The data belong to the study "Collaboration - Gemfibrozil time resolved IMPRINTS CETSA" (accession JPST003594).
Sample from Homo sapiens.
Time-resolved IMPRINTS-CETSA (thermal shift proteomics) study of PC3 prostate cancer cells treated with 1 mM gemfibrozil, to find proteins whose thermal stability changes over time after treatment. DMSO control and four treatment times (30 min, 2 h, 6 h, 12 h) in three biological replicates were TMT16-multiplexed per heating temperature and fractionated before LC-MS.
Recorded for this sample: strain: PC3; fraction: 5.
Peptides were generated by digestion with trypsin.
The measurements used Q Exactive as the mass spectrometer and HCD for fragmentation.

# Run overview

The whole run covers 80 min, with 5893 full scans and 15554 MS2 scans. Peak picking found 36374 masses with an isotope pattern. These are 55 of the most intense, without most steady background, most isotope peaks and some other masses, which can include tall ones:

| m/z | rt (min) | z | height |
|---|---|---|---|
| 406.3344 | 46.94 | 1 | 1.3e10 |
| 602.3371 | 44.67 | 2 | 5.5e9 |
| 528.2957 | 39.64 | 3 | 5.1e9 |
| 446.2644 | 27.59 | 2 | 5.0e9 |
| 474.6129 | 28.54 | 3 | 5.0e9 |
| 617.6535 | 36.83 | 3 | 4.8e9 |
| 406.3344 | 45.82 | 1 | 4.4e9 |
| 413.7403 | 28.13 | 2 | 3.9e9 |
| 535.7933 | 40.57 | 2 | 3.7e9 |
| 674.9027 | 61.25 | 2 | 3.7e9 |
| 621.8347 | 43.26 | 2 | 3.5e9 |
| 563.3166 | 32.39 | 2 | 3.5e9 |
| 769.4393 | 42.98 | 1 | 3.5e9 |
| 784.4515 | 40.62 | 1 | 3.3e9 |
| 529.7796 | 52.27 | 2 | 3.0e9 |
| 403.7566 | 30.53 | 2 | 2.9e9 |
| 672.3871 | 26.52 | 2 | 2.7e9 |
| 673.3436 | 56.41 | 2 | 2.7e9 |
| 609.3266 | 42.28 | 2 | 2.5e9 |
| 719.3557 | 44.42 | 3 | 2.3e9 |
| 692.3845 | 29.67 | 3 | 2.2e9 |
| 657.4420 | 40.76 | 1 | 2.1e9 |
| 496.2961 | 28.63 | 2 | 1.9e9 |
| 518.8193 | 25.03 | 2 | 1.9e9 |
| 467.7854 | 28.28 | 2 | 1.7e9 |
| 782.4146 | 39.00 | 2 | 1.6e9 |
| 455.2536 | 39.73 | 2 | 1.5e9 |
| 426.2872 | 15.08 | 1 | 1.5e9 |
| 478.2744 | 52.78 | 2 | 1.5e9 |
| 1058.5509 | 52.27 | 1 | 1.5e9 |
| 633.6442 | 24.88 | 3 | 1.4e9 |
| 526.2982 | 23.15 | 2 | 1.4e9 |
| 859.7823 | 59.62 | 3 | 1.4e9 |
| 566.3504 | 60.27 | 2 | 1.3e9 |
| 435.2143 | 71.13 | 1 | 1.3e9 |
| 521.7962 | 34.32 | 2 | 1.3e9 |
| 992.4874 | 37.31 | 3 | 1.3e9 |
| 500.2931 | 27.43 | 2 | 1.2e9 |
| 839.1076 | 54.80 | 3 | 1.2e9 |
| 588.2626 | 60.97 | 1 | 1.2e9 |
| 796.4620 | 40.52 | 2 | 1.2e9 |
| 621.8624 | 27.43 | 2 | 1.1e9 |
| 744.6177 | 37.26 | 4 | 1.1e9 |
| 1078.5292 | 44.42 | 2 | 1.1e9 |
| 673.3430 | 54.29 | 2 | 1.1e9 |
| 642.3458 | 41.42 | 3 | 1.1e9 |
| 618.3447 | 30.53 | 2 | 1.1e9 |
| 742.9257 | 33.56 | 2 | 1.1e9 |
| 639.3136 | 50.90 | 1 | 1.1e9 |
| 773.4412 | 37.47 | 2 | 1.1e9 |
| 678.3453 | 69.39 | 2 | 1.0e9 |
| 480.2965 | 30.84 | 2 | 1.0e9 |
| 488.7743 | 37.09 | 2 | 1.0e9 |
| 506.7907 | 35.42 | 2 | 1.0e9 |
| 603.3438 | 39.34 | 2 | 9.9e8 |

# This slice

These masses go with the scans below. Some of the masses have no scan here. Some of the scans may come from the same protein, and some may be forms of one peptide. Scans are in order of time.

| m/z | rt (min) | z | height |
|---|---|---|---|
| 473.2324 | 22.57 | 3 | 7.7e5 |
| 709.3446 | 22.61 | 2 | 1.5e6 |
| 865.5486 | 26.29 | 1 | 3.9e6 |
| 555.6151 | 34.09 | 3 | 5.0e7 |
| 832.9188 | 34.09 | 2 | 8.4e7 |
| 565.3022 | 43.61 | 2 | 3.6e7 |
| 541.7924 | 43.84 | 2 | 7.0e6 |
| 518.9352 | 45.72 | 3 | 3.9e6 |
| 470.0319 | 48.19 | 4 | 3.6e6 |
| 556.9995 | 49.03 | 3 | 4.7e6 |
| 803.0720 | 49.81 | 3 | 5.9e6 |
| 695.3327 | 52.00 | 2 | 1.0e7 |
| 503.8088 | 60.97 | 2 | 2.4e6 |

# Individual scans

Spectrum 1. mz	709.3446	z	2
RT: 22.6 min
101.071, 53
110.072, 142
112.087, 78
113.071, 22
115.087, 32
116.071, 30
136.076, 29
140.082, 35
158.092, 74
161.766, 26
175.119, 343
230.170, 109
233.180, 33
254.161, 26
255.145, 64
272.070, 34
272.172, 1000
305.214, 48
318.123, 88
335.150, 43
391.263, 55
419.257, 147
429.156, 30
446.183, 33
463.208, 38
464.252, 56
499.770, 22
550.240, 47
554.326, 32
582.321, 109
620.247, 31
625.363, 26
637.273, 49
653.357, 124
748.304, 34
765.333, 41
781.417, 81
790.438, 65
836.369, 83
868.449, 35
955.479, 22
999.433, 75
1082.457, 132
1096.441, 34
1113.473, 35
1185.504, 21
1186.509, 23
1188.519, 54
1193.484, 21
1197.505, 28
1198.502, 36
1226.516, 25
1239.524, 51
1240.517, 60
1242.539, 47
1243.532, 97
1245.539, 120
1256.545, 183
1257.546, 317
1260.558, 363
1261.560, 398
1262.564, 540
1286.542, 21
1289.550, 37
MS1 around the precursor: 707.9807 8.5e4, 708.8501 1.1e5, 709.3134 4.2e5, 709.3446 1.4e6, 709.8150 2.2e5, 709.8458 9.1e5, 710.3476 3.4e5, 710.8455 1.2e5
What each peak is: y1 +R (175.119), y2 +C[+57.0215] (335.150), y3 +Q (463.208), y4 +S (550.240), y5 +S (637.273), y6 +Q (765.333), y7 +A (836.369), y8 +Y (999.433), b1 +[+304.2071]-N (419.257), b2 +Y (582.321), b3 +A (653.357), b4 +Q (781.417), b5 +S (868.449), b6 +S (955.479), y1-NH3 (158.092), y2-NH3 (318.123), y3-NH3 (446.183), y5-NH3 (620.247), y6-NH3 (748.304), a1 (391.263), a2 (554.326), a3 (625.363), imm Q (101.071), imm R-NH3 (112.087), imm Y (136.076), whole tag (305.214)
Ranked matches:
- [+304.2071]-NYAQSSQC[+57.0215]R | 99%

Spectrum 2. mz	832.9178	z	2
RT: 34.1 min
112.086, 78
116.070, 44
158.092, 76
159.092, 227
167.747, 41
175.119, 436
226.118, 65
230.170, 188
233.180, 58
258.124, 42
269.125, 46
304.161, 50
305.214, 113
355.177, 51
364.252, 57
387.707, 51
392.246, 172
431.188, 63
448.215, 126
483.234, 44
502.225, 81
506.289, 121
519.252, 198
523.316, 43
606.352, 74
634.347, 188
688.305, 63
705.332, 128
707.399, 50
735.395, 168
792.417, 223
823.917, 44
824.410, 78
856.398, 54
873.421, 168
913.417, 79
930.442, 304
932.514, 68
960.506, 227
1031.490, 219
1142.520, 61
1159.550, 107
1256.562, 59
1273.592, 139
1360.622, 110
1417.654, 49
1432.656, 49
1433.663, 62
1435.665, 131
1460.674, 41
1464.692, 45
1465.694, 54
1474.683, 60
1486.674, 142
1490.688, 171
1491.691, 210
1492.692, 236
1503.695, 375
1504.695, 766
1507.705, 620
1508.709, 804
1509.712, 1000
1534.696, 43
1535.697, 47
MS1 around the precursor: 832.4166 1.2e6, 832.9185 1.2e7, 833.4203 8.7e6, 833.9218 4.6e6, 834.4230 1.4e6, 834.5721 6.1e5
What each peak is: y1 +R (175.119), y2 +E (304.161), y4 +GS (448.215), y5 +A (519.252), y6 +W (705.332), y8 +PA (873.421), y9 +G (930.442), y10 +T (1031.490), y11 +Q (1159.550), y12 +N (1273.592), b1 +[+304.2071]-S (392.246), b2 +N (506.289), b3 +Q (634.347), b4 +T (735.395), b5 +G (792.417), b7 +PA (960.506), y1-NH3 (158.092), y4-NH3 (431.188), y5-NH3 (502.225), y6-NH3 (688.305), y8-NH3 (856.398), y9-NH3 (913.417), y11-NH3 (1142.520), y12-NH3 (1256.562), a1 (364.252), a3 (606.352), a4 (707.399), a7 (932.514), parent-H2O^2 (823.917), parent-NH3^2 (824.410), internal-GPA (226.118), internal-PAW (355.177), internal-PAWAG (483.234), imm R-NH3 (112.086), imm W (159.092), whole tag (305.214)
Ranked matches:
- [+304.2071]-SNQTGPAWAGSER | 99%

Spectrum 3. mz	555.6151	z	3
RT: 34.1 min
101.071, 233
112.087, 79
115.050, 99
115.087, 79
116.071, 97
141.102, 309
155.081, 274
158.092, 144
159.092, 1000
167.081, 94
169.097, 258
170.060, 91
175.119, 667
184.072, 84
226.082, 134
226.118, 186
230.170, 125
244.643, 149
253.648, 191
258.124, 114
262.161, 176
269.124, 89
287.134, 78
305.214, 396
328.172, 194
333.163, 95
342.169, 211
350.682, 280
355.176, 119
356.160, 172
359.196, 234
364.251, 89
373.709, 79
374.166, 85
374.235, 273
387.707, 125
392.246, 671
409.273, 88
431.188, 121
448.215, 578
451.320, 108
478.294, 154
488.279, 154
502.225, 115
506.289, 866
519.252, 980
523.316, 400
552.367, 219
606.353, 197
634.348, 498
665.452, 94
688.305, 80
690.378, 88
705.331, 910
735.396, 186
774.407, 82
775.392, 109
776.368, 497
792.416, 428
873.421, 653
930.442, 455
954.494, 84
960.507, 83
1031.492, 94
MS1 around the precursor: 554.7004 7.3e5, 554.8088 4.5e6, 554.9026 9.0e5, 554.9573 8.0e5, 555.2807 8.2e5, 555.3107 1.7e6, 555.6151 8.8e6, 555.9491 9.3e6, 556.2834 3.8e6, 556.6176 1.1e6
Same neutral mass as scan 2, at another charge and at about the same time. Recurring here: scan 2's b7, y1, y4, y5, y6, y8, y9 and y10.
What each peak is: y1 +R (175.119), y4 +GSE (448.215), y5 +A (519.252), y6 +W (705.331), y7 +A (776.368), y8 +P (873.421), y9 +G (930.442), y10 +T (1031.492), b1 +[+304.2071]-S (392.246), b2 +N (506.289), b3 +Q (634.348), b4 +T (735.396), b5 +G (792.416), b7 +PA (960.507), y1-NH3 (158.092), y2-NH3 (287.134), y3-NH3 (374.166), y4-NH3 (431.188), y5-NH3 (502.225), y6-NH3 (688.305), b2-H2O (488.279), b5-H2O (774.407), b5-NH3 (775.392), a1 (364.251), a2 (478.294), a3 (606.353), internal-PA-CO (141.102), internal-GP (155.081), internal-PA (169.097), internal-GPA (226.118), internal-AW (258.124), internal-PAW (355.176), imm Q (101.071), imm R-NH3 (112.087), imm W (159.092), whole tag (305.214)
Ranked matches:
- [+304.2071]-SNQTGPAWAGSER | 99%

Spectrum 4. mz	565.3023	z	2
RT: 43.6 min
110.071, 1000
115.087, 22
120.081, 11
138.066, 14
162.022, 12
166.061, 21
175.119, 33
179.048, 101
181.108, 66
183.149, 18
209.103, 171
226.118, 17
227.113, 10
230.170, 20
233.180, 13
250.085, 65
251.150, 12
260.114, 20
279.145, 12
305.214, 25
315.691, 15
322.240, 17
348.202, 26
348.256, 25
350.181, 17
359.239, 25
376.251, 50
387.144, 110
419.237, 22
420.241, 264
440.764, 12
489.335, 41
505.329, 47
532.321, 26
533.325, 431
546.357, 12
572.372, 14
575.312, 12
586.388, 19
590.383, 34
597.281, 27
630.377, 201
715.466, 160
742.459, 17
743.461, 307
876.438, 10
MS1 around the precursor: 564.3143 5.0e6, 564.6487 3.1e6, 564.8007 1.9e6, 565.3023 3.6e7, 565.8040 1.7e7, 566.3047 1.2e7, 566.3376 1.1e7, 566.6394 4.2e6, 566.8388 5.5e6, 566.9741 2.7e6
What each peak is: y1 +C[+57.0215] (179.048), y2 +A (250.085), y3 +H (387.144), y5 +PI (597.281), b1 +[+304.2071]-D (420.241), b2 +L (533.325), b3 +P (630.377), b4 +I (743.461), b5^2 +H (440.764), a2 (505.329), a4 (715.466), internal-HA-CO (181.108), internal-HA (209.103), internal-IH (251.150), internal-PIH (348.202), internal-PIHA (419.237), imm H (110.071), whole tag (305.214)
Ranked matches:
- [+304.2071]-DLPIHAC[+57.0215] | 98%

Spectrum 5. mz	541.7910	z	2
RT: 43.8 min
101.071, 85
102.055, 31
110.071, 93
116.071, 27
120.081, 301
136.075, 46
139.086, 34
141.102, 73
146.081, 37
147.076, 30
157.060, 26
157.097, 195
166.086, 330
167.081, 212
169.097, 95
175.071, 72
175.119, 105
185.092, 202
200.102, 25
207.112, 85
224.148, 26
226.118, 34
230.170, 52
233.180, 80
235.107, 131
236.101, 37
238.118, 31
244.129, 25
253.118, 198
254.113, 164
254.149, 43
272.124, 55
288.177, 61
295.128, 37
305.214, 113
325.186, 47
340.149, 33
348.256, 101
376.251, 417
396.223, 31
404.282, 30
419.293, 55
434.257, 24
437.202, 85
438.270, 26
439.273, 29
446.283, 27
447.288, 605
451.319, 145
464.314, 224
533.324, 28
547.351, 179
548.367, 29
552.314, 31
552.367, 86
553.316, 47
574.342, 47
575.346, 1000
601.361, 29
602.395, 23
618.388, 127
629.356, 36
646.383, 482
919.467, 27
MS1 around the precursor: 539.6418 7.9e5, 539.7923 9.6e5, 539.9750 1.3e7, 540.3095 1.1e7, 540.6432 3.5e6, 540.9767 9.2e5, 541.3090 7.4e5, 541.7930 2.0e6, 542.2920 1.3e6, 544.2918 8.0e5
What each peak is: y1 +F (166.086), y2 +S (253.118), y3 +S (340.149), y4 +P (437.202), b1 +[+304.2071]-A (376.251), b2 +A (447.288), b3 +Q (575.346), b4 +A (646.383), y2-H2O (235.107), b4-NH3 (629.356), a1 (348.256), a2 (419.293), a3 (547.351), a4 (618.388), internal-AP-CO (141.102), internal-SS-CO (147.076), internal-SS-H2O (157.060), internal-PS-CO (157.097), internal-PS-H2O (167.081), internal-AP (169.097), internal-SS (175.071), internal-PS (185.092), internal-AQ (200.102), internal-PSS-H2O (254.113), internal-PSS (272.124), imm Q (101.071), imm F (120.081), whole tag (305.214)
Ranked matches:
- [+304.2071]-AAQAPSSF | 99%

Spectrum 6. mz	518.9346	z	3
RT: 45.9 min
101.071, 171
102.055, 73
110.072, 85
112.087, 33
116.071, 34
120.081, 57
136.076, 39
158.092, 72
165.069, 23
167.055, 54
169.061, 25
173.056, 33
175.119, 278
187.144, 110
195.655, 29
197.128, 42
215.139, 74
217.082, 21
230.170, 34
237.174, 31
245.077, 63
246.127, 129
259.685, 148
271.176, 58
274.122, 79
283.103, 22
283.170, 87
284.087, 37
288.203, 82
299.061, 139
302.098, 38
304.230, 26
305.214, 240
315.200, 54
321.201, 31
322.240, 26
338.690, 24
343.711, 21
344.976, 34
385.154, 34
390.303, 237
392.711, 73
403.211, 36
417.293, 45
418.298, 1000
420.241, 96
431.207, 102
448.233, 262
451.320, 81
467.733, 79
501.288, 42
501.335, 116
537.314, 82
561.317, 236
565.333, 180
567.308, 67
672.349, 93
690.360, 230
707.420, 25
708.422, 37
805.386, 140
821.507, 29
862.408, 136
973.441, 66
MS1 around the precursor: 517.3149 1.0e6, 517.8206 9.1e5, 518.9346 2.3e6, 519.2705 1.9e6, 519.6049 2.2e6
What each peak is: y1 +R (175.119), y2 +L (288.203), y3 +C[+57.0215] (448.233), y4 +I (561.317), y5 +E (690.360), y6 +D (805.386), y7 +G (862.408), b1 +[+304.2071]-L (418.298), b2 +M[+15.9949] (565.333), y1-NH3 (158.092), y2-NH3 (271.176), y3-NH3 (431.207), y5-H2O (672.349), y8-NH3 (973.441), b2-CH4SO (501.335), a1 (390.303), internal-GD (173.056), internal-DE-CO (217.082), internal-DE (245.077), internal-IC[+57.0215]-CO (246.127), internal-IC[+57.0215] (274.122), internal-GDE-H2O (284.087), internal-GDE (302.098), imm Q (101.071), imm E (102.055), imm R-NH3 (112.087), whole tag (305.214)
Ranked matches:
- [+304.2071]-LM[+15.9949]QGDEIC[+57.0215]LR | 99%

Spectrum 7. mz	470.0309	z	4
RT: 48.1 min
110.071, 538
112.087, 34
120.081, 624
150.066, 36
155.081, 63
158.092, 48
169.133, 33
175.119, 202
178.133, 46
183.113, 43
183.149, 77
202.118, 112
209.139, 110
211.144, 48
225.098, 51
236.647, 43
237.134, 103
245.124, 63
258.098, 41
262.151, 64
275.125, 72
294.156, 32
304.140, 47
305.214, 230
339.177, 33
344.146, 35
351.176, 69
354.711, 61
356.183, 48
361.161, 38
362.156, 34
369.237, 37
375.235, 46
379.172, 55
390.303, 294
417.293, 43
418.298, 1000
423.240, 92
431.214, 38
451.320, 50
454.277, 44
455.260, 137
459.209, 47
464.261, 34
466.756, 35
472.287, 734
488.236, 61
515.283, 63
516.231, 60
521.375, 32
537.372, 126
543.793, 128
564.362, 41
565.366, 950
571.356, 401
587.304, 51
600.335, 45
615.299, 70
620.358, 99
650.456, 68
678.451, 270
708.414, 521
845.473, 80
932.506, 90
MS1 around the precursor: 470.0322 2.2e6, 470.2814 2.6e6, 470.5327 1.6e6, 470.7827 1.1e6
What each peak is: y1 +R (175.119), y2 +S (262.151), y3 +L (375.235), y4 +P (472.287), y4^2 (236.647), y5 +V (571.356), y6 +H (708.414), y6^2 (354.711), y7 +H (845.473), y7^2 (423.240), y8 +S (932.506), y8^2 (466.756), y9^2 +P (515.283), y10^2 +G (543.793), y11^2 +L (600.335), b1 +[+304.2071]-I (418.298), b2 +F (565.366), b3 +I (678.451), y1-NH3 (158.092), y2-NH3 (245.124), y4-H2O (454.277), y4-NH3 (455.260), a1 (390.303), a2 (537.372), a3 (650.456), internal-GP (155.081), internal-PL-CO (183.149), internal-HV-CO (209.139), internal-PL (211.144), internal-SH (225.098), internal-HV (237.134), internal-HH (275.125), internal-SHH-H2O (344.146), internal-SHH (362.156), internal-GPSH (379.172), internal-PSHH (459.209), imm H (110.071), imm R-NH3 (112.087), imm F (120.081), whole tag (305.214)
Ranked matches:
- [+304.2071]-IFILGPSHHVPLSR | 99%

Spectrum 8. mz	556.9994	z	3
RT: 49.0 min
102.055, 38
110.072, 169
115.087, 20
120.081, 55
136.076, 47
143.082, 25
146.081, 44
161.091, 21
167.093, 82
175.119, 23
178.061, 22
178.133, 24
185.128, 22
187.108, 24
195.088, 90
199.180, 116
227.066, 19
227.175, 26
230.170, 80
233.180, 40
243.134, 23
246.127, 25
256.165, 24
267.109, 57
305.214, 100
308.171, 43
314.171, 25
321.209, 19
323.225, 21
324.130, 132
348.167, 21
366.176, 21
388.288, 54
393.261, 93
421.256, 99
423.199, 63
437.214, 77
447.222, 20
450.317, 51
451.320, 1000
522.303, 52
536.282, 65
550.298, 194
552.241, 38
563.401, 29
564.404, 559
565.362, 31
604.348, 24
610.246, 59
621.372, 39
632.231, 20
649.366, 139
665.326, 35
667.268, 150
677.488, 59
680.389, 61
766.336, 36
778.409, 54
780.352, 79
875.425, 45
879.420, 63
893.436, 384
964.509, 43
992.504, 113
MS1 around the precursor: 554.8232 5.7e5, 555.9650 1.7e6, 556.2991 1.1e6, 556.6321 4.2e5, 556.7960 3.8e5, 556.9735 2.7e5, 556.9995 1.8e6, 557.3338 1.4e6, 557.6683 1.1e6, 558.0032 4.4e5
What each peak is: y1 +K[+304.2071] (451.320), y2 +I (564.404), y3 +I (677.488), b2 +LL (227.175), b4 +GH (421.256), b5 +E (550.298), b6 +V (649.366), b7 +E (778.409), b8 +D (893.436), b8^2 (447.222), b9 +V (992.504), b8-H2O (875.425), a2 (199.180), a4 (393.261), a5 (522.303), a6 (621.372), a9 (964.509), internal-GH-CO (167.093), internal-GH (195.088), internal-HE (267.109), internal-LGH (308.171), internal-GHE (324.130), internal-HEV-H2O (348.167), internal-HEV (366.176), internal-GHEV (423.199), internal-LGHE (437.214), imm E (102.055), imm H (110.072), whole tag (305.214)
Ranked matches:
- LLGHEVEDVIIK[+304.2071] | 99%

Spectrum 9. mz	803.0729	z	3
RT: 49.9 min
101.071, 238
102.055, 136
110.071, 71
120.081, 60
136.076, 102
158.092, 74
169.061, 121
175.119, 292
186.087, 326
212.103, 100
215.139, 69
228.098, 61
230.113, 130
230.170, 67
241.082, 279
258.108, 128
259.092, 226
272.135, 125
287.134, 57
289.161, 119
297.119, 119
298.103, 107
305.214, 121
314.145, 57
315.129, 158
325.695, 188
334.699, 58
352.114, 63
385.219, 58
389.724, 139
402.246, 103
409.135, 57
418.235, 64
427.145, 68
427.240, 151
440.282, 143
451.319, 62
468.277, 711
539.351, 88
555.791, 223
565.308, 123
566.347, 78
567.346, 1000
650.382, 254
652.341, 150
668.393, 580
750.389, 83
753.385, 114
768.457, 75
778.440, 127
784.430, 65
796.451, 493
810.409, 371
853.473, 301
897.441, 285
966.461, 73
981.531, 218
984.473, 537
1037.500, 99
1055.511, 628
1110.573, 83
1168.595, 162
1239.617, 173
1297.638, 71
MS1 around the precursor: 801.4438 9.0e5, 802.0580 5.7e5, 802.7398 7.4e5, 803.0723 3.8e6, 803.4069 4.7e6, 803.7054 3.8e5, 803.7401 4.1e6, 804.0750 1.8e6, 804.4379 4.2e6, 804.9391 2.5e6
What each peak is: y1 +R (175.119), y2 +N (289.161), y3 +L (402.246), y4 +Y (565.308), y5 +S (652.341), y6 +T (753.385), y7 +G (810.409), y8 +S (897.441), y9 +S (984.473), y10 +A (1055.511), y11 +I (1168.595), y12 +E (1297.638), b1 +[+304.2071]-Y (468.277), b2 +V (567.346), b3 +T (668.393), b4 +Q (796.451), b5 +G (853.473), b6 +Q (981.531), b7 +E (1110.573), b8 +E (1239.617), y1-NH3 (158.092), y2-NH3 (272.135), y3-NH3 (385.219), y9-H2O (966.461), y10-H2O (1037.500), b3-H2O (650.382), b4-H2O (778.440), a1 (440.282), a2 (539.351), a4 (768.457), internal-QG (186.087), internal-TQ-H2O (212.103), internal-TQ (230.113), internal-EE-H2O (241.082), internal-QE (258.108), internal-EE (259.092), internal-TQG (287.134), internal-GQE-H2O (297.119), internal-QGQ (314.145), internal-GQE (315.129), imm Q (101.071), imm E (102.055), imm Y (136.076), whole tag (305.214)
Ranked matches:
- [+304.2071]-YVTQGQEEIASSGTSYLNR | 99%

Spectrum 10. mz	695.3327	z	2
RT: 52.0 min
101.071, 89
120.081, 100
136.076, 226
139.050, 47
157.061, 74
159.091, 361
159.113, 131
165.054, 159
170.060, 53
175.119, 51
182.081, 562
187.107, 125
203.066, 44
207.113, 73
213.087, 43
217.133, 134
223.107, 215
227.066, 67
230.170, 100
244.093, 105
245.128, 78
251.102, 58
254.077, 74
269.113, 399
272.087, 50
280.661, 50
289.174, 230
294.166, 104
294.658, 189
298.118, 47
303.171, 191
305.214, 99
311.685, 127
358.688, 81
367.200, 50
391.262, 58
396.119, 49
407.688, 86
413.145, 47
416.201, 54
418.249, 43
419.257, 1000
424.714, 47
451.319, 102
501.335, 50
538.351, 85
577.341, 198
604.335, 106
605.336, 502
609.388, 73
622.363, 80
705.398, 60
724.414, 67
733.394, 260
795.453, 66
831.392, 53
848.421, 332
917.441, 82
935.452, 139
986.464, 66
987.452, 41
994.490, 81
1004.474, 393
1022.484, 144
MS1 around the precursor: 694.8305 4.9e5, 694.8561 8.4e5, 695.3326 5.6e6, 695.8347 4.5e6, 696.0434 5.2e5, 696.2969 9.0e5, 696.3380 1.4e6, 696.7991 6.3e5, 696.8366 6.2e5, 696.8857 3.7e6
What each peak is: y1 +Y (182.081), y2 +S (269.113), b1 +[+304.2071]-N (419.257), b2 +W (605.336), b3 +Q (733.394), b4 +D (848.421), b5 +S (935.452), b6 +S (1022.484), y2-H2O (251.102), b4-NH3 (831.392), b5-H2O (917.441), b6-H2O (1004.474), a1 (391.262), a2 (577.341), a3 (705.398), a6 (994.490), internal-SV-CO (159.113), internal-SV (187.107), internal-DS (203.066), internal-QD (244.093), imm Q (101.071), imm Y (136.076), imm W (159.091), whole tag (305.214)
Ranked matches:
- [+304.2071]-NWQDSSVSY | 99%

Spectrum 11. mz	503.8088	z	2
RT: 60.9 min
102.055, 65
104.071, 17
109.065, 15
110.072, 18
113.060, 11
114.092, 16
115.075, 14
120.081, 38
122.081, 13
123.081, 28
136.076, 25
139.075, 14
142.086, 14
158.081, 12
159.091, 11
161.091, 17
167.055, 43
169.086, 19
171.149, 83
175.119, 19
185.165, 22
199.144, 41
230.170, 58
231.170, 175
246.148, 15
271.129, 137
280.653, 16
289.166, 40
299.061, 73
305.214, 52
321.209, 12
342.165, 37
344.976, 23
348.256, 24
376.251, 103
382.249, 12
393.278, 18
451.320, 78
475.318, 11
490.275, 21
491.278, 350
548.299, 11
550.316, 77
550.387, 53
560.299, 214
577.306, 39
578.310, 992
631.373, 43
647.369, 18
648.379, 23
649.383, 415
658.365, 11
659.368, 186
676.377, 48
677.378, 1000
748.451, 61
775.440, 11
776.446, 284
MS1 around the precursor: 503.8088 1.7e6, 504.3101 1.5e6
What each peak is: y2 +VL (231.170), b1 +[+304.2071]-A (376.251), b2 +D (491.278), b3 +S (578.310), b4 +V (677.378), b5 +V (776.446), y1-H2O (114.092), b3-H2O (560.299), b4-H2O (659.368), a1 (348.256), a3 (550.316), a4 (649.383), a5 (748.451), internal-VV-CO (171.149), internal-VV (199.144), whole tag (305.214)
Ranked matches:
- [+304.2071]-ADSVVVL | 90%

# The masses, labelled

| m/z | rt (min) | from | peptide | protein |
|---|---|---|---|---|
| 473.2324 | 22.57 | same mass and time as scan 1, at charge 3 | [+304.2071]-NYAQSSQC[+57.0215]R | MEMO1 |
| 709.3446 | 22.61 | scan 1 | [+304.2071]-NYAQSSQC[+57.0215]R | MEMO1 |
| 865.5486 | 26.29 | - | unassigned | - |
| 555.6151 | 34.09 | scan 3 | [+304.2071]-SNQTGPAWAGSER | EIF2S2 |
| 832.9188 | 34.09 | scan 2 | [+304.2071]-SNQTGPAWAGSER | EIF2S2 |
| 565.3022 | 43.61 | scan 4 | [+304.2071]-DLPIHAC[+57.0215] | UPF1 |
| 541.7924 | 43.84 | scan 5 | [+304.2071]-AAQAPSSF | MTHFD1 |
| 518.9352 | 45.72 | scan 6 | [+304.2071]-LM[+15.9949]QGDEIC[+57.0215]LR | UPF1 |
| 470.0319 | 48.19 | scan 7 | [+304.2071]-IFILGPSHHVPLSR | MEMO1 |
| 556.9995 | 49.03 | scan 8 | LLGHEVEDVIIK[+304.2071] | UPF1 |
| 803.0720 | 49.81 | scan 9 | [+304.2071]-YVTQGQEEIASSGTSYLNR | UPF1 |
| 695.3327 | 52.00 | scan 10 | [+304.2071]-NWQDSSVSY | MEMO1 |
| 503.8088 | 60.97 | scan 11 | [+304.2071]-ADSVVVL | UPF1 |

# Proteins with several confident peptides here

- Scans 1, 7 and 10: 3 peptides of Protein MEMO1 (MEMO1, Q9Y316). These scans cover residues 74-87 and 272-289 of its 297 residues.
- Scans 4, 6, 8, 9 and 11: 5 peptides of Regulator of nonsense transcripts 1 (UPF1, Q92900). These scans cover residues 117-123, 201-207, 367-376, 456-467 and 760-778 of its 1129 residues.